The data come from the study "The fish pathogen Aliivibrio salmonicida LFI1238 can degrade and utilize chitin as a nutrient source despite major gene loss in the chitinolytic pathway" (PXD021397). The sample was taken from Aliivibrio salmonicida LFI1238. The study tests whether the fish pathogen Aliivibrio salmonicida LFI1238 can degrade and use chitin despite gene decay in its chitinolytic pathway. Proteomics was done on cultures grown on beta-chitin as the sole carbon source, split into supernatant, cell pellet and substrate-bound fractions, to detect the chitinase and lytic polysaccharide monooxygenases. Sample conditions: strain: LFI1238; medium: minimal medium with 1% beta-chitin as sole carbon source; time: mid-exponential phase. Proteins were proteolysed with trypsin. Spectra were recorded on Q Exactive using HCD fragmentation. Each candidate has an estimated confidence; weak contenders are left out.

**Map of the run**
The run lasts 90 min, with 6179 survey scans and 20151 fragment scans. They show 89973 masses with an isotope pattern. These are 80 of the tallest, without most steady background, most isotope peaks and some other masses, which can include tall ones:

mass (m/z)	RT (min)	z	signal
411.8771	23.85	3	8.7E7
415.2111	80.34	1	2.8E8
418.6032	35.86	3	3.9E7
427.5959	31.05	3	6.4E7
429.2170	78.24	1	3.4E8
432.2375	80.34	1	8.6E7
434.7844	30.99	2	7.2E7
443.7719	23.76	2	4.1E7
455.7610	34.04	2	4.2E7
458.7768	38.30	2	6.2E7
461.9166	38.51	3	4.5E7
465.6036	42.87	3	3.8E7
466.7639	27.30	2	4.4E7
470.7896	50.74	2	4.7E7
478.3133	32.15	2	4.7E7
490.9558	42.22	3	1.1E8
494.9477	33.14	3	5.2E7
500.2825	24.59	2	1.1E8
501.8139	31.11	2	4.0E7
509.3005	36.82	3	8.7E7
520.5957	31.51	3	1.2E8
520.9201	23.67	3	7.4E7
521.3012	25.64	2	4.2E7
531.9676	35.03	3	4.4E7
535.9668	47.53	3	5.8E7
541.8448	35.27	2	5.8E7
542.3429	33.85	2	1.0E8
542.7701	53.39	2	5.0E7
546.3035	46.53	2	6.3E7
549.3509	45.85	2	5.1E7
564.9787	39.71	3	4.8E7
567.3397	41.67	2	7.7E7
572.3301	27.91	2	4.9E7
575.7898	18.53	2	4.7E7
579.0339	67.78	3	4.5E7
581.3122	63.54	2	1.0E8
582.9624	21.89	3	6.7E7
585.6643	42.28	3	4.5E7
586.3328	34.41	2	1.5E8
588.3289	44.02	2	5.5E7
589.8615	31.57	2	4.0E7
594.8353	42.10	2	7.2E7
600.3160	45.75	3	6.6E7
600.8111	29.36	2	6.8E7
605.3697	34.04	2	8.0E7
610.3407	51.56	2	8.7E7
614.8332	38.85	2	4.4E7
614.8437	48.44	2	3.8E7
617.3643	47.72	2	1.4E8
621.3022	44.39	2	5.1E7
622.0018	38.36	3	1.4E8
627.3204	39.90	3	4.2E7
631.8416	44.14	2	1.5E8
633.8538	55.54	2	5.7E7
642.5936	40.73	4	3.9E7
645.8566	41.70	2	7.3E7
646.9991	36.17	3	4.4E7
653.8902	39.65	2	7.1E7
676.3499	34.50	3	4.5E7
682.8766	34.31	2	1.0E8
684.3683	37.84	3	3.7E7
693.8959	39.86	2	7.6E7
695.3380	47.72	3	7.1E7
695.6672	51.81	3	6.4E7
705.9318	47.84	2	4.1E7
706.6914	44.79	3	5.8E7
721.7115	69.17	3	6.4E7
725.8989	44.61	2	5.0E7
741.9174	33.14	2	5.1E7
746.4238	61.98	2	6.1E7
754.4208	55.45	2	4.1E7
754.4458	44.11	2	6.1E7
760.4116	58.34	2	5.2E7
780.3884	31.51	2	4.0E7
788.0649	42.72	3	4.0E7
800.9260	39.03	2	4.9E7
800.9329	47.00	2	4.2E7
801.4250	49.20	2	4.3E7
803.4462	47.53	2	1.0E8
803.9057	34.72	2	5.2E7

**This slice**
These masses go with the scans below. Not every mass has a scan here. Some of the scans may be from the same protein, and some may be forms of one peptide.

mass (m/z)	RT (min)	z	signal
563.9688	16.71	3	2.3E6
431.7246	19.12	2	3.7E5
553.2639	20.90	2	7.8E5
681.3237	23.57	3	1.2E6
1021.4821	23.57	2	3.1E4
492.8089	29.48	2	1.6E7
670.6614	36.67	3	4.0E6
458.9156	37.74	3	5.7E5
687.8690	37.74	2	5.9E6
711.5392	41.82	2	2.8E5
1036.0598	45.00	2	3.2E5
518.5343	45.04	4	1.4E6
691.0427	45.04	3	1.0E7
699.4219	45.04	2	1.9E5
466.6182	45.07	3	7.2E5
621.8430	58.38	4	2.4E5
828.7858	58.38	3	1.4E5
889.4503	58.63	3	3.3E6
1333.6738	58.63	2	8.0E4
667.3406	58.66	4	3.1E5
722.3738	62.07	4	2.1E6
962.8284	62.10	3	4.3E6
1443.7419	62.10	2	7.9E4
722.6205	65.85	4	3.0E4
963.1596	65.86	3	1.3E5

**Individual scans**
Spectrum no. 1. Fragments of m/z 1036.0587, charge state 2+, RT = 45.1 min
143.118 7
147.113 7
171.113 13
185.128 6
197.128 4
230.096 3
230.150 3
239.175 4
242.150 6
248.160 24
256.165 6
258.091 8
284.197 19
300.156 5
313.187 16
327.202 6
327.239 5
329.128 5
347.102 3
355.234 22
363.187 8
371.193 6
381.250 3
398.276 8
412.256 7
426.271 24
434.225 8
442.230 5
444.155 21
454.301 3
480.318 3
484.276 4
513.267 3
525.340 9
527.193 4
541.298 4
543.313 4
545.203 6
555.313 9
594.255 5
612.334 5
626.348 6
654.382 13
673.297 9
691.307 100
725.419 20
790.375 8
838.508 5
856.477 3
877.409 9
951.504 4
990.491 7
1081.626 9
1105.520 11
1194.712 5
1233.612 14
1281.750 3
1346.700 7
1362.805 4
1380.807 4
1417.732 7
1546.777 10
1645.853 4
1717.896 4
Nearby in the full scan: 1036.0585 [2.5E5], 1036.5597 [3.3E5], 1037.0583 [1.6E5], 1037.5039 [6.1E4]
Top candidate: AVIAAVEALKDLSVPC[+57.0215]ADTK (firm)
Peak annotations: y6 (691.307), b5 (426.271), y2 (248.160), b4 (355.234), int. PC[+57.0215]AD (444.155), b8 (725.419), b3 (284.197), y11 (1233.612), b2 (171.113), b7 (654.382), y10 (1105.520), y14 (1546.777), b6 (525.340), y6-H2O (673.297), y8 (877.409), b11 (1081.626), y3 (363.187), y4 (434.225), int. PC[+57.0215] (258.091), y7 (790.375), a5 (398.276), y12 (1346.700), y9 (990.491), y13 (1417.732), a2 (143.118), y1 (147.113), int. IAA (256.165), int. AAV (242.150), int. AAVE (371.193), int. PC[+57.0215]ADT (545.203), int. IA (185.128), int. PC[+57.0215]A (329.128), y5 (594.255), b9 (838.508), b12 (1194.712), int. AVE (300.156), a4 (327.239), y15 (1645.853), b14 (1380.807), int. VP (197.128), b14-H2O (1362.805), y2-H2O (230.150), b13 (1281.750), int. PC[+57.0215]-CO (230.096), int. C[+57.0215]AD (347.102)

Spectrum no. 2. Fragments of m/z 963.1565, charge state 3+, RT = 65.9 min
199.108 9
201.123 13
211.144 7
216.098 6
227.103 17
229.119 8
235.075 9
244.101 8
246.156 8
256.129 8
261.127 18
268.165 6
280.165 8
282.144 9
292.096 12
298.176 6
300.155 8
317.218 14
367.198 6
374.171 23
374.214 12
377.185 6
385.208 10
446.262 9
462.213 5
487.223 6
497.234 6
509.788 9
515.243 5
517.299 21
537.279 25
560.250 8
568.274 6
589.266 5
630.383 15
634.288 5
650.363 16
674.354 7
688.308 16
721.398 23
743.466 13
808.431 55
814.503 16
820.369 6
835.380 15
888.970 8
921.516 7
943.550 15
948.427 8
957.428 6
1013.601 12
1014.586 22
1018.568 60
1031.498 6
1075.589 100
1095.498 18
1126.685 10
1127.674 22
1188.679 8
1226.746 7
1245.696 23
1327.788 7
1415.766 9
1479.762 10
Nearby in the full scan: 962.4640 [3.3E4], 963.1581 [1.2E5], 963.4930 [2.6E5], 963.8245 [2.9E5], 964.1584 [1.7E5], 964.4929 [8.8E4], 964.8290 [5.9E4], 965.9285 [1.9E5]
Top candidate: EVASQANDAAGDGTTTATVLAQ[+0.9840]AIIAEGLK (firm)
Peak annotations: y10 (1014.586), y11 (1127.674), y5 (517.299), y8 (814.503), y9 (943.550), y6 (630.383), y3 (317.218), a2 (201.123), y7 (743.466), int. LAQ[+0.9840]A (385.208), b3-H2O (282.144), y4 (446.262), b2 (229.119), b3 (300.155), y13 (1327.788), y12 (1226.746), b5-H2O (497.234), b6-H2O (568.274), b10 (957.428), b5 (515.243)

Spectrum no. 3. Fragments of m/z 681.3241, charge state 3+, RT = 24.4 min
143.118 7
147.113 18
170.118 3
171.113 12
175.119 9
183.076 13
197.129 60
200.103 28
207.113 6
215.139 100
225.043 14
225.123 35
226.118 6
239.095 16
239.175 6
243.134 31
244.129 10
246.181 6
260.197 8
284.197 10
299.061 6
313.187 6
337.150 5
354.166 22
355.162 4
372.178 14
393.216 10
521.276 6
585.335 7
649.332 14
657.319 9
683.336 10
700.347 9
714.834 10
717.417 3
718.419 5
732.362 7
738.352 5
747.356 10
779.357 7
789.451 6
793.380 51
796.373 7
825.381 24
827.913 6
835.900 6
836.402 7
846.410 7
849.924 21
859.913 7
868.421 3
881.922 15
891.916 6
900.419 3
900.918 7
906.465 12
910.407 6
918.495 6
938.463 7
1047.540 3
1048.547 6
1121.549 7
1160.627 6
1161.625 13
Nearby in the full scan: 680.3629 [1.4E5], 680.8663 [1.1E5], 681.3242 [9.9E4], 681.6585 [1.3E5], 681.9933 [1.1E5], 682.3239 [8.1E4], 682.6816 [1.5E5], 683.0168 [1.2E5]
Top candidate: EIELEDKFQNM[+15.9949]GAQM[+15.9949]VK (firm)
Peak annotations: a2 (215.139), b2-H2O (225.123), b2 (243.134), int. AQ (200.103), b14 2+ (825.381), b3-H2O (354.166), y1 (147.113), y6 (649.332), b3 (372.178), y12 2+ (714.834), int. DK (244.129), y3 (393.216), y13-CH4SO 2+ (747.356), y11 2+ (657.319), y14 2+ M+1 (836.402), y13 2+ (779.357), y10-CH4SO (1121.549), y6-CH4SO (585.335), y8-CH4SO (846.410), y15 2+ M+1 (900.918), y7 (796.373), y14 2+ (835.900), y2 (246.181), y8 (910.407), y15-NH3 2+ (891.916), y4 (521.276), y15 2+ (900.419), y15-CH4SO 2+ (868.421)

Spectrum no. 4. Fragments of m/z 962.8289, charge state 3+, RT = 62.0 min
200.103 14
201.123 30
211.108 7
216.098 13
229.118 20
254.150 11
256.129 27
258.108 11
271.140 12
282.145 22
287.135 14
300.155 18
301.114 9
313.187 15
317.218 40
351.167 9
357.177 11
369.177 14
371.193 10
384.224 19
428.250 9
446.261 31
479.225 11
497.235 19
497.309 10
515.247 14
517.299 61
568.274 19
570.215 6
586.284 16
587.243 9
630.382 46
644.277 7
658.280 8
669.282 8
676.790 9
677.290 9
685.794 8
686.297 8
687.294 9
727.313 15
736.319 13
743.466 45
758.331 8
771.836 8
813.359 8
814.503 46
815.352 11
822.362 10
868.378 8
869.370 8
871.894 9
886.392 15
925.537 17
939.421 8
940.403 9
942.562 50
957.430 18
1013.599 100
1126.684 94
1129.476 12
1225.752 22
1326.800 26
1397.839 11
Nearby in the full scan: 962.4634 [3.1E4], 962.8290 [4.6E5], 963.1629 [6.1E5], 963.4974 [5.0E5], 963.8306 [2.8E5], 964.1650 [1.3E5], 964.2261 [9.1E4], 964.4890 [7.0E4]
Against scan 2, the neutral mass is about 0.98 Da lighter. Shared peaks include that scan's b5, b10, y3, y4, y5, y6, y7 and y8. Shifted by that mass: scan 2's y9 to 942.562, y10 to 1013.599, y11 to 1126.684, y12 to 1225.752, y13 to 1326.800.
Top candidate: EVASQANDAAGDGTTTATVLAQAIIAEGLK (firm)
Peak annotations: y10 (1013.599), y11 (1126.684), y5 (517.299), y9 (942.562), y6 (630.382), y8 (814.503), y7 (743.466), y3 (317.218), y4 (446.261), a2 (201.123), y13 (1326.800), y12 (1225.752), b3-H2O (282.145), b2 (229.118), b5-H2O (497.235), b6-H2O (568.274), int. LAQA (384.224), b3 (300.155), b10 (957.430), y9-NH3 (925.537), b6 (586.284), int. LAQ (313.187), b9 (886.392), int. QA (200.103), int. ASQ (287.135), b4-H2O (369.177), b5 (515.247), int. SQ (216.098), int. AQA (271.140), b12 (1129.476), int. DAA (258.108), b8 (815.352), y14 (1397.839), int. IAEG (371.193), b10-NH3 (940.403), int. AND (301.114), y4-H2O (428.250), b9-NH3 (869.370), b9-H2O (868.378), b10-H2O (939.421), b2-H2O (211.108)

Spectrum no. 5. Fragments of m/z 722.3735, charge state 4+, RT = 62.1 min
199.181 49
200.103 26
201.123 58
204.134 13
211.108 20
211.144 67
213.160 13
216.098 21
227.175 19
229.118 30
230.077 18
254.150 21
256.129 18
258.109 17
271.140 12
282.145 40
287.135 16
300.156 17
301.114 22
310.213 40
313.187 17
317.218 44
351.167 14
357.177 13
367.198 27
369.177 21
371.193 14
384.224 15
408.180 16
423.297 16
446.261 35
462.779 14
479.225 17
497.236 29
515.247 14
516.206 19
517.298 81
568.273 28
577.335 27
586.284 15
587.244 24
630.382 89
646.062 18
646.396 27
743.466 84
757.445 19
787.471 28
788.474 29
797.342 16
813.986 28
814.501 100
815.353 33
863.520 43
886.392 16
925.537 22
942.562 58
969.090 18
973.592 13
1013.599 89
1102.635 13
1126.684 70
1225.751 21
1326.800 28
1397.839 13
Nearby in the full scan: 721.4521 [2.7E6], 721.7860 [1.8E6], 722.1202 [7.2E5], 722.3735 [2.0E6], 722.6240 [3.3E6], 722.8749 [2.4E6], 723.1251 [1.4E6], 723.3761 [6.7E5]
The same neutral mass as scan 4, at another charge and at about the same time. The peaks in common include that scan's y7, y8, y9, y10, y11, y12, y13 and y14.
Top candidate: EVASQANDAAGDGTTTATVLAQAIIAEGLK (firm)
Peak annotations: y8 (814.501), y6 (630.382), y10 (1013.599), y7 (743.466), y5 (517.298), y11 (1126.684), a2 (201.123), y9 (942.562), int. II-CO (199.181), y3 (317.218), b3-H2O (282.145), y4 (446.261), b8 (815.353), b2 (229.118), b5-H2O (497.236), y13 (1326.800), b6-H2O (568.273), int. QA (200.103), y9-NH3 (925.537), int. AND (301.114), b4-H2O (369.177), int. SQ (216.098), y12 (1225.751), b2-H2O (211.108), int. II (227.175), int. ND (230.077), int. DAA (258.109), int. LAQ (313.187), b3 (300.156), b9 (886.392), int. ASQ (287.135), b8-H2O (797.342), b6 (586.284), int. LAQA (384.224), b5 (515.247), int. IAEG (371.193), y9-H2O 2+ (462.779), y14 (1397.839), int. VL (213.160), int. AQA (271.140)

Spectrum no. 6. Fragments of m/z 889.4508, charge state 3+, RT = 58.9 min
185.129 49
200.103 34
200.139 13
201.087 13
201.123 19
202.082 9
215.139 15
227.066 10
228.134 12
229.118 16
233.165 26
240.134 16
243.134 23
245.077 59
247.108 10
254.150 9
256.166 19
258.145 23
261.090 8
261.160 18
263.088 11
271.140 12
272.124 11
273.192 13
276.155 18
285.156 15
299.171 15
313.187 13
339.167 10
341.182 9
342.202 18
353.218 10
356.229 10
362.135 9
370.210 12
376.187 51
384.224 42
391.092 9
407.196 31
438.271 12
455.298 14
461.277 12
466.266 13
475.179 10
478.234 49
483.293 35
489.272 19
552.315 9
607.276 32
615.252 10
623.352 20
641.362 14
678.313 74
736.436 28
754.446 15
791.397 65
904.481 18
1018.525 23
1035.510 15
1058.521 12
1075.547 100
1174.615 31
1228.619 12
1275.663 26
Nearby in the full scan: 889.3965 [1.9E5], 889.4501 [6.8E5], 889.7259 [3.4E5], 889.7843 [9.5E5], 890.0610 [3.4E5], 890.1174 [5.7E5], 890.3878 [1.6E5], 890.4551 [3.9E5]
Top candidate: AIAQVGTISANSDYTVGNLIAEAMEK (firm)
Peak annotations: y10 (1075.547), y6 (678.313), y7 (791.397), y4 (478.234), b2 (185.129), b4 (384.224), b5 (483.293), int. AQ (200.103), y5 (607.276), y11 (1174.615), y3 (407.196), b8-H2O (736.436), y12 (1275.663), y2-H2O (258.145), y9 (1018.525), b7-H2O (623.352), b3 (256.166), int. IS (201.123), y2 (276.155), y8 (904.481), b8 (754.446), int. QVG (285.156), int. AQV (299.171), int. TI (215.139), b7 (641.362), a5 (455.298), int. AE (201.087), int. QV-CO (200.139), int. IAQ (313.187), b5-NH3 (466.266), int. VGN (271.140), y10-NH3 (1058.521), int. QV (228.134), b13 (1228.619), int. AEA (272.124), a4 (356.229), int. NS (202.082), int. ME (261.090)

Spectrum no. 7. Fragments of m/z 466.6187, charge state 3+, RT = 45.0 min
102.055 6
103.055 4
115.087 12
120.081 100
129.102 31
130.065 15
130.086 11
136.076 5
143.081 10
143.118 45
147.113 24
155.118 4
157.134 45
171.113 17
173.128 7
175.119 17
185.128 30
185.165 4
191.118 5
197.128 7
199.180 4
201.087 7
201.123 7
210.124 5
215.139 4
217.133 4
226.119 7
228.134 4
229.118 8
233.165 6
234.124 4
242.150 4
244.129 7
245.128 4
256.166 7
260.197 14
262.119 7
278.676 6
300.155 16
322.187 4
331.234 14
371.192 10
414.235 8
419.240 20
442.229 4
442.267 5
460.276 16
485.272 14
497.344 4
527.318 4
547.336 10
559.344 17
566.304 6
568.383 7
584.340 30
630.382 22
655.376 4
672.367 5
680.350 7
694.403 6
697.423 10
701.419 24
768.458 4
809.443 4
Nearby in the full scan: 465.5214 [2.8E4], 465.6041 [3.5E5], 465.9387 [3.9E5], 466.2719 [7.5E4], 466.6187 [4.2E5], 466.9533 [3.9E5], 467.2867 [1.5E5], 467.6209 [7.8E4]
Top candidate: GIDKAVIAAVEALK (firm)
Peak annotations: a2 (143.118), y1-H2O (129.102), b6 (584.340), y7 (701.419), y1 (147.113), y6 (630.382), b2 (171.113), y5 (559.344), y4 (460.276), int. AVE (300.155), y2 (260.197), y3 (331.234), b5 (485.272), y1-NH3 (130.086), b7 (697.423), int. AAVE (371.192), b4 (414.235), int. IAA (256.166), imm(E) (102.055), y4-H2O (442.267), int. AAV (242.150), b8 (768.458)

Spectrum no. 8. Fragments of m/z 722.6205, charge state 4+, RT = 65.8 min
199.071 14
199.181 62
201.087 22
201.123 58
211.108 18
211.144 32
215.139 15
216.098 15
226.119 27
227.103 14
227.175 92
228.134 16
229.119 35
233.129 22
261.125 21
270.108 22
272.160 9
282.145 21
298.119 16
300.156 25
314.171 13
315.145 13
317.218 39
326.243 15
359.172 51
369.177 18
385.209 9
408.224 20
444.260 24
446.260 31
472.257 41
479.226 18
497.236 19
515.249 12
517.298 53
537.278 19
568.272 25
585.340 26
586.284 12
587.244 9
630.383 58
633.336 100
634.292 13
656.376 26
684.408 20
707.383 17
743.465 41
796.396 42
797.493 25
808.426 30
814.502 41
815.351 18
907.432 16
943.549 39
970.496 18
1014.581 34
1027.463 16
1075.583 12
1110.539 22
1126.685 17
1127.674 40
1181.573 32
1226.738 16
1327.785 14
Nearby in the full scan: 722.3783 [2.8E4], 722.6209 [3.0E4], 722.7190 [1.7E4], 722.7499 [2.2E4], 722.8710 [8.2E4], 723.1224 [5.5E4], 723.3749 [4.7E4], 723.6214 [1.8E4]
The same neutral mass as scan 2, at another charge and at about the same time. The peaks in common include scan 2's y6, y7, y8, y9, y10, y11, y12 and y13.
Top candidate: EVASQANDAAGDGTTTATVLAQ[+0.9840]AIIAEGLK (firm)
Peak annotations: y6 (630.383), a2 (201.123), y5 (517.298), y7 (743.465), y8 (814.502), y11 (1127.674), y3 (317.218), y9 (943.549), b2 (229.119), y10 (1014.581), y4 (446.260), b3 (300.156), b6-H2O (568.272), b3-H2O (282.145), b5-H2O (497.236), b4-H2O (369.177), b2-H2O (211.108), b8 (815.351), y12 (1226.738), y13 (1327.785), int. LAQ[+0.9840] (314.171), b5 (515.249), b6 (586.284), int. LAQ[+0.9840]A (385.209), a3 (272.160)

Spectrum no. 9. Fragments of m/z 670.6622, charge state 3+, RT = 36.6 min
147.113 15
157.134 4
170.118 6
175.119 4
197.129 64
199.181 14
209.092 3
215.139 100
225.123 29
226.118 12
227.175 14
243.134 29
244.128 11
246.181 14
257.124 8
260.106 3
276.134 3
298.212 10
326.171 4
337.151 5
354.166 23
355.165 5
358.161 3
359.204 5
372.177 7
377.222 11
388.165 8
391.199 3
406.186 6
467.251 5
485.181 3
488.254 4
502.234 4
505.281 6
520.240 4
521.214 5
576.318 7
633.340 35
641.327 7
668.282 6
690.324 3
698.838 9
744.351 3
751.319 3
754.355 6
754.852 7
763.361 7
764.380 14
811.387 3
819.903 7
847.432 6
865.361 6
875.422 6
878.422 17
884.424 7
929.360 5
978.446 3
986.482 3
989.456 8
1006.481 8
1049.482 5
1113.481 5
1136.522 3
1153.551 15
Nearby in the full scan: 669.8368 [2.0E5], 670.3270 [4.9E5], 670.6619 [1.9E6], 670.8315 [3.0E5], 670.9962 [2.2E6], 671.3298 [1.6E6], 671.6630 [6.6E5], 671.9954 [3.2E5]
Relative to scan 3, this peptide measures about 31.99 Da lighter. Recurring here: that scan's b2, b3, y1 and y2. Shifted by that mass, divided by the ion's charge: scan 3's y7 to 764.380, y8 to 878.422, y11 2+ to 641.327, y12 2+ to 698.838, y13 2+ to 763.361.
Top candidate: EIELEDKFQNMGAQMVK (firm)
Peak annotations: a2 (215.139), y6 (633.340), b2-H2O (225.123), b2 (243.134), b3-H2O (354.166), y8 (878.422), y10 (1153.551), y1 (147.113), y2 (246.181), y7 (764.380), int. DK (244.128), y3 (377.222), y12 2+ (698.838), y9 (1006.481), int. GAQ (257.124), int. MGAQ (388.165), y9-NH3 (989.456), y5 (576.318), y14 2+ (819.903), y13 2+ (763.361), y15 2+ (884.424), b3 (372.177), y13-NH3 2+ (754.852), y11 2+ (641.327), y4 (505.281), y15-H2O 2+ (875.422), y13-H2O 2+ (754.355), b4-H2O (467.251), int. EDKF (520.240), y4-NH3 (488.254), b13-H2O 2+ (744.351), y10-NH3 (1136.522), int. DKF (391.199), int. QM (260.106), y12-NH3 2+ (690.324), y14-NH3 2+ (811.387), b8-H2O (986.482), int. FQ (276.134), int. LED (358.161)

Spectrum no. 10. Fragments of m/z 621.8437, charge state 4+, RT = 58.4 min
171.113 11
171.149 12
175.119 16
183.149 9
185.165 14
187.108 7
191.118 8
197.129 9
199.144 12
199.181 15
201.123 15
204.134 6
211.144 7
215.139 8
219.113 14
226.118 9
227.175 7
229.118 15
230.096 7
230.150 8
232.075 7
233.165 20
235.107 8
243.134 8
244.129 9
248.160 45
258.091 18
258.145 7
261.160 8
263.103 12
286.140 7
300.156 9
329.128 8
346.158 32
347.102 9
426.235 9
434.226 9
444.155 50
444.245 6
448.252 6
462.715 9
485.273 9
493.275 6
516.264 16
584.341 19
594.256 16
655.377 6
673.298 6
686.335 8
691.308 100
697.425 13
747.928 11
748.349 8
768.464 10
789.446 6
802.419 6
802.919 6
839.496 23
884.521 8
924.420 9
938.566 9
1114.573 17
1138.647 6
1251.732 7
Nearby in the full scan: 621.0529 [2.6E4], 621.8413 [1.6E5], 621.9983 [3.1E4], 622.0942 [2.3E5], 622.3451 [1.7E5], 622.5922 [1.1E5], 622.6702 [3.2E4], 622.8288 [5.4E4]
Against scan 1, this peptide measures about 413.24 Da heavier. Recurring here: that scan's y2, y4, y5 and y6. Moved by the same mass: that scan's b3 to 697.425 (b7 here), b4 to 768.464 (b8 here), b5 to 839.496 (b9 here), b6 to 938.566 (b10 here), b8 to 1138.647 (b12 here).
Top candidate: GIDKAVIAAVEALKDLSVPC[+57.0215]ADTK (firm)
Peak annotations: y6 (691.308), int. PC[+57.0215]AD (444.155), y2 (248.160), y6 2+ (346.158), b9 (839.496), b6 (584.341), int. PC[+57.0215] (258.091), y5 (594.256), y14 3+ (516.264), int. ID (229.118), int. LS (201.123), b7 (697.425), b2 (171.113), b15 2+ (747.928), b8 (768.464), int. DK (244.129), b10 (938.566), int. AVE (300.156), int. C[+57.0215]AD (347.102), y4 (434.226), int. VP (197.129), b5 (485.273), y2-H2O (230.150), int. PC[+57.0215]A (329.128), b13 (1251.732), int. PC[+57.0215]-CO (230.096), b3 (286.140), a3 (258.145), int. C[+57.0215]A (232.075), int. SV (187.108), y6-H2O (673.298), int. KDLS (444.245), b12 (1138.647)

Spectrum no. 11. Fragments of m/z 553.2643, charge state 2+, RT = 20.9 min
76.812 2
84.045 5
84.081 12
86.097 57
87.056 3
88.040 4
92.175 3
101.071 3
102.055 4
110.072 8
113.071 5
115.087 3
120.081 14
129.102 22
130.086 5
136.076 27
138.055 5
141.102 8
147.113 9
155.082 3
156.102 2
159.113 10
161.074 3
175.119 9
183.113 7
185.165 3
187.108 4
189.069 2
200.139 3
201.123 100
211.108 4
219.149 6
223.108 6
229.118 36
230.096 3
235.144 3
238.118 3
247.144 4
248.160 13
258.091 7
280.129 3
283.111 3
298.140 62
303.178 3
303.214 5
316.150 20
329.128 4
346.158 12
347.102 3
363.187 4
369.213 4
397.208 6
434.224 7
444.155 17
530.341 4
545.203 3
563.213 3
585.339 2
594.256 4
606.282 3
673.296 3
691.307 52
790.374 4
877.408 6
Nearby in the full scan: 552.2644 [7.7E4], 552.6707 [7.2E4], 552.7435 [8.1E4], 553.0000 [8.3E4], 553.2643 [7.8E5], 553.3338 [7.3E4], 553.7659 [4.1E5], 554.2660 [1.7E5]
Against scan 1, the neutral mass is about 965.59 Da lighter. Recurring here: scan 1's y1, y2, y3, y4, y5, y6, y7 and y8. Shifted by that mass: that scan's b12 to 229.118 (b2 here).
Top candidate: DLSVPC[+57.0215]ADTK (firm)
Peak annotations: a2 (201.123), b3-H2O (298.140), imm(L/I) (86.097), y6 (691.307), b2 (229.118), y1-H2O (129.102), b3 (316.150), int. PC[+57.0215]AD (444.155), y2 (248.160), y6 2+ (346.158), imm(K-NH3) (84.081), int. SV-CO (159.113), y1 (147.113), int. PC[+57.0215] (258.091), y4 (434.224), b4-H2O (397.208), y8 (877.408), y1-NH3 (130.086), a1 (88.040), int. PC[+57.0215]A (329.128), y5 (594.256), b2-H2O (211.108), y7 (790.374), int. SV (187.108), y3 (363.187), y6-H2O (673.296), int. PC[+57.0215]-CO (230.096), int. PC[+57.0215]ADT (545.203), int. C[+57.0215]AD (347.102)

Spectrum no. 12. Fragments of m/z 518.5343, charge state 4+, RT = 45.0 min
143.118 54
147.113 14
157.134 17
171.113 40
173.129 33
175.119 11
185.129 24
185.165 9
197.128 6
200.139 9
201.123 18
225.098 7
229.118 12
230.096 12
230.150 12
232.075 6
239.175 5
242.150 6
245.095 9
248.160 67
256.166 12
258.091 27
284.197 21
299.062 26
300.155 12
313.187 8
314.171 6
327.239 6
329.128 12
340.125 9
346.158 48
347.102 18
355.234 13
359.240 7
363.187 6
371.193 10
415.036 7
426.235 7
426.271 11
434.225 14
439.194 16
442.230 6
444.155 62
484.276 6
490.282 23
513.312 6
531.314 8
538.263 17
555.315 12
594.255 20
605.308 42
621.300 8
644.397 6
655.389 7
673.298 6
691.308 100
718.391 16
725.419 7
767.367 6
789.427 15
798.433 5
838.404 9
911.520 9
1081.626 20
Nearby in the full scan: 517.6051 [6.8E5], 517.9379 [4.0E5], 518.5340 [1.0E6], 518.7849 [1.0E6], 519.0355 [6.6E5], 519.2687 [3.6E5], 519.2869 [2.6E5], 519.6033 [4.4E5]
Same neutral mass as scan 1, at another charge and at about the same time. The peaks in common include that scan's b8, b11, y1, y2, y3, y4, y5 and y6.
Top candidate: AVIAAVEALKDLSVPC[+57.0215]ADTK (firm)
Peak annotations: y6 (691.308), y2 (248.160), int. PC[+57.0215]AD (444.155), a2 (143.118), y6 2+ (346.158), b2 (171.113), int. LS-CO (173.129), int. PC[+57.0215] (258.091), int. IA (185.129), b3 (284.197), y5 (594.255), b11 (1081.626), int. C[+57.0215]AD (347.102), int. LS (201.123), int. IA-CO (157.134), y4 (434.225), y1 (147.113), b4 (355.234), int. PC[+57.0215]A (329.128), y2-H2O (230.150), int. AVE (300.155), int. VE (229.118), int. IAA (256.166), int. PC[+57.0215]-CO (230.096), b5 (426.271), int. AAVE (371.193), b8 (725.419), y3 (363.187), int. AAV (242.150), y6-H2O (673.298), int. EAL (314.171), int. VP (197.128), a4 (327.239), int. C[+57.0215]A (232.075)

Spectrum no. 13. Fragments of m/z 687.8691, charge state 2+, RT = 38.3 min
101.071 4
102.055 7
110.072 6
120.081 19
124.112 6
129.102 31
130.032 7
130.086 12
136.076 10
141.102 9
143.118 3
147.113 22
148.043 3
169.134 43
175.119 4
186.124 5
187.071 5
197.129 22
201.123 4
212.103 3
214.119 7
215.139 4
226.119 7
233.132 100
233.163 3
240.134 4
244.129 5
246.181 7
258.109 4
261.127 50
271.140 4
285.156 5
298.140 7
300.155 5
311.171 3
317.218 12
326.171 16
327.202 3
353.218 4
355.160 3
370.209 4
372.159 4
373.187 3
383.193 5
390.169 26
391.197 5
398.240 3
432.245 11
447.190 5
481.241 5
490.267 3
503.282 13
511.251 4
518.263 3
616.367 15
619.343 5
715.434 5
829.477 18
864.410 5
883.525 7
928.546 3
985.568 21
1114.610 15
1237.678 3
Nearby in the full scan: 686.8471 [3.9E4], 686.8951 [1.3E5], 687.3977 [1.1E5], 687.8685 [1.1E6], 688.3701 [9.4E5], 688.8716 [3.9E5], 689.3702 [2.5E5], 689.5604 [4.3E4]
Top candidate: M[+15.9949]LEGVNVLADAVK (firm)
Peak annotations: a2 (233.132), b2 (261.127), y1-H2O (129.102), b3 (390.169), b2-CH4SO (197.129), y1 (147.113), y10 (985.568), y8 (829.477), b3-CH4SO (326.171), y6 (616.367), y11 (1114.610), y5 (503.282), y1-NH3 (130.086), y3 (317.218), y4 (432.245), y2 (246.181), imm(E) (102.055), int. VN (214.119), int. LEG (300.155), int. EG (187.071), b4-CH4SO (383.193), y7 (715.434), b4 (447.190), int. VN-CO (186.124), int. GVN (271.140), int. ADA (258.109), int. GVNV (370.209), b3-H2O (372.159), int. NVLA (398.240), y9 (928.546), int. NVL (327.202)

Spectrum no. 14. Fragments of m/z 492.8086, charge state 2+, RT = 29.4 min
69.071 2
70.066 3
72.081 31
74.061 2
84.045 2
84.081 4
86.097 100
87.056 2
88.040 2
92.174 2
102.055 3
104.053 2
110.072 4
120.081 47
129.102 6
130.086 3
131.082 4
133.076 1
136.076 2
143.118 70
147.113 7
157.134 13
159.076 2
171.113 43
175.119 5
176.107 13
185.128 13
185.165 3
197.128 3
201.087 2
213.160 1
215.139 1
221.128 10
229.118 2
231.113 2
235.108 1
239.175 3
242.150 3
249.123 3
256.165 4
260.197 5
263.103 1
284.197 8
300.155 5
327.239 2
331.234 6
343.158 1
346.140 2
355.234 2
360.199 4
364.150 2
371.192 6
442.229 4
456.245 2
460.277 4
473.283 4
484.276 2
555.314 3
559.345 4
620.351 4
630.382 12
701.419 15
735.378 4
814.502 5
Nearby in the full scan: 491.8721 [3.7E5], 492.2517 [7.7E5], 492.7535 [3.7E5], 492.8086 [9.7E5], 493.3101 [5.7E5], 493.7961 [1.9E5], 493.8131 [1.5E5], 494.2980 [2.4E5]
Relative to scan 7, the neutral mass is about 413.23 Da lighter. The peaks in common include that scan's y1, y2, y3, y4, y5, y6 and y7. Moved by the same mass: that scan's b6 to 171.113 (b2 here), b7 to 284.197 (b3 here), b8 to 355.234 (b4 here).
Top candidate: AVIAAVEALK (firm)
Peak annotations: imm(L/I) (86.097), a2 (143.118), b2 (171.113), imm(V) (72.081), y7 (701.419), int. IA-CO (157.134), int. IA (185.128), y6 (630.382), b3 (284.197), y1 (147.113), y3 (331.234), y1-H2O (129.102), int. AAVE (371.192), y8 (814.502), int. AVE (300.155), y2 (260.197), imm(K-NH3) (84.081), int. IAA (256.165), y4 (460.277), y5 (559.345), y1-NH3 (130.086), imm(E) (102.055), int. VI-CO (185.165), int. AAV (242.150), b4 (355.234), imm(E-H2O) (84.045), int. VE (229.118), a4 (327.239), int. EA (201.087), int. VI (213.160)

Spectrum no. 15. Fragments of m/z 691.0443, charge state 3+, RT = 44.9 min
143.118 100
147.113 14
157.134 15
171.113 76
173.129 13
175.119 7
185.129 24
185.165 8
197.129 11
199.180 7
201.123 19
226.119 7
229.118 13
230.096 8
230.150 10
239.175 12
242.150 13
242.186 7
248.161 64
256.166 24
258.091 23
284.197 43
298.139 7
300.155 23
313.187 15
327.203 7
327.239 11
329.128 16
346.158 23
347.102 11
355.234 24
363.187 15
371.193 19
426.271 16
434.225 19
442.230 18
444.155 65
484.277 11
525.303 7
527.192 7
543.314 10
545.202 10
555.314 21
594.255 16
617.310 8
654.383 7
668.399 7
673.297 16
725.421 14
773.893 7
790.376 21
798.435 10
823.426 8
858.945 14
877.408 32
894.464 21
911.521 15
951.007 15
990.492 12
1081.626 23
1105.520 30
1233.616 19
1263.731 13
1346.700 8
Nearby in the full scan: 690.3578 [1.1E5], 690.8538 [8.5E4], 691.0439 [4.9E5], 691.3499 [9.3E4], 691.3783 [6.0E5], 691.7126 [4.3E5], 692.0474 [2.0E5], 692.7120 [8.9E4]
The same neutral mass as scan 12, in a different charge state and at about the same time. The peaks in common include that scan's b8, b11, y1, y2, y3, y4, y5 and y6 2+.
Top candidate: AVIAAVEALKDLSVPC[+57.0215]ADTK (firm)
Peak annotations: a2 (143.118), b2 (171.113), int. PC[+57.0215]AD (444.155), y2 (248.161), b3 (284.197), y8 (877.408), y10 (1105.520), int. IA (185.129), int. IAA (256.166), b4 (355.234), y6 2+ (346.158), int. AVE (300.155), int. PC[+57.0215] (258.091), b11 (1081.626), y17 2+ (894.464), y7 (790.376), int. LS (201.123), y4 (434.225), int. AAVE (371.193), y11 (1233.616), b5 (426.271), y6-H2O (673.297), y5 (594.255), int. PC[+57.0215]A (329.128), y3 (363.187), int. IA-CO (157.134), y18 2+ (951.007), y1 (147.113), y16 2+ (858.945), b8 (725.421), int. VE (229.118), b13-H2O (1263.731), int. AAV (242.150), int. LS-CO (173.129), y9 (990.492), int. VP (197.129), int. C[+57.0215]AD (347.102), a4 (327.239), int. PC[+57.0215]ADT (545.202), y2-H2O (230.150), int. PC[+57.0215]-CO (230.096), y11 2+ (617.310), y12 (1346.700), y15 2+ (823.426), b7 (654.383), int. LK (242.186), y14 2+ (773.893)

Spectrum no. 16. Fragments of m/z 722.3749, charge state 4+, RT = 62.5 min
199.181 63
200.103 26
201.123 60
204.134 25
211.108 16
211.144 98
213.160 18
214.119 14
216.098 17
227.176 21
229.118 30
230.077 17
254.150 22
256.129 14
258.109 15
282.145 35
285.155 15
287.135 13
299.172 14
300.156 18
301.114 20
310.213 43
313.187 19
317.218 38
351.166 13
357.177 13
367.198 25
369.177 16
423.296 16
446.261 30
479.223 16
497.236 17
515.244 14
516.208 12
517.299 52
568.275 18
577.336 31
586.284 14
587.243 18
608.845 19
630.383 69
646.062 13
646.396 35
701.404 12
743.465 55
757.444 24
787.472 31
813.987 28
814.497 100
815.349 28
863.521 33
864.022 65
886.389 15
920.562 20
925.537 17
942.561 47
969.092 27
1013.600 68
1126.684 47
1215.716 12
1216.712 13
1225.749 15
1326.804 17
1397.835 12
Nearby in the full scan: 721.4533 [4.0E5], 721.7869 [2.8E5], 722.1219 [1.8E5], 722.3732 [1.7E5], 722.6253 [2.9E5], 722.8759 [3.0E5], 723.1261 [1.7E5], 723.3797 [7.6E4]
The same precursor as scan 5 and at about the same time. The peaks in common include scan 5's y7, y8, y9, y10, y11, y12, y13 and y14.
Top candidate: EVASQANDAAGDGTTTATVLAQAIIAEGLK (firm)
Peak annotations: y8 (814.497), y6 (630.383), y10 (1013.600), int. II-CO (199.181), a2 (201.123), y7 (743.465), y5 (517.299), y11 (1126.684), y9 (942.561), y3 (317.218), b3-H2O (282.145), y4 (446.261), b2 (229.118), b8 (815.349), int. QA (200.103), int. II (227.176), int. AND (301.114), int. LAQ (313.187), b6-H2O (568.275), int. VL (213.160), b3 (300.156), y9-NH3 (925.537), int. ND (230.077), y13 (1326.804), int. SQ (216.098), b5-H2O (497.236), b2-H2O (211.108), b4-H2O (369.177), b9 (886.389), int. DAA (258.109), y12 (1225.749), b5 (515.244), b6 (586.284), int. ASQ (287.135), y14 (1397.835)

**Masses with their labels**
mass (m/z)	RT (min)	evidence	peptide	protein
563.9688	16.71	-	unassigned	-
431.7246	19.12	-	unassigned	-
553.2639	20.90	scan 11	DLSVPC[+57.0215]ADTK	groL1
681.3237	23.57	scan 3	EIELEDKFQNM[+15.9949]GAQM[+15.9949]VK	groL1
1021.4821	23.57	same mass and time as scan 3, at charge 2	EIELEDKFQNM[+15.9949]GAQM[+15.9949]VK	groL1
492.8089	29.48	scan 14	AVIAAVEALK	groL1
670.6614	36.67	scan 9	EIELEDKFQNMGAQMVK	groL1
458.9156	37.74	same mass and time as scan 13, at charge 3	M[+15.9949]LEGVNVLADAVK	groL1
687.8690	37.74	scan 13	M[+15.9949]LEGVNVLADAVK	groL1
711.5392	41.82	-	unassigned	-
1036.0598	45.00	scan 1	AVIAAVEALKDLSVPC[+57.0215]ADTK	groL1
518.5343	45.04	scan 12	AVIAAVEALKDLSVPC[+57.0215]ADTK	groL1
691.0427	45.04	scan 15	AVIAAVEALKDLSVPC[+57.0215]ADTK	groL1
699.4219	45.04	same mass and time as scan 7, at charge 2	GIDKAVIAAVEALK	groL1
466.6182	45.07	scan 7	GIDKAVIAAVEALK	groL1
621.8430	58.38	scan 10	GIDKAVIAAVEALKDLSVPC[+57.0215]ADTK	groL1
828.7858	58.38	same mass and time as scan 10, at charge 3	GIDKAVIAAVEALKDLSVPC[+57.0215]ADTK	groL1
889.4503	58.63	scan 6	AIAQVGTISANSDYTVGNLIAEAMEK	groL1
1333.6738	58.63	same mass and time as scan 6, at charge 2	AIAQVGTISANSDYTVGNLIAEAMEK	groL1
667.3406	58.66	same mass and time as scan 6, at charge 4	AIAQVGTISANSDYTVGNLIAEAMEK	groL1
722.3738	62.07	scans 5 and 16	EVASQANDAAGDGTTTATVLAQAIIAEGLK	groL1
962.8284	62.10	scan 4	EVASQANDAAGDGTTTATVLAQAIIAEGLK	groL1
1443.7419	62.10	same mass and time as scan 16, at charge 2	EVASQANDAAGDGTTTATVLAQAIIAEGLK	groL1
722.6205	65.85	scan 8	EVASQANDAAGDGTTTATVLAQ[+0.9840]AIIAEGLK	groL1
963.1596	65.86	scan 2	EVASQANDAAGDGTTTATVLAQ[+0.9840]AIIAEGLK	groL1

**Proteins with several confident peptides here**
- Scans 1, 2, 3, 4, 5, 6, 7, 8, 9, 10, 11, 12, 13, 14, 15 and 16: 9 peptides of Chaperonin GroEL (groL1, B6ENX0). These scans cover residues 16-28, 59-105 and 119-168 of its 545 residues.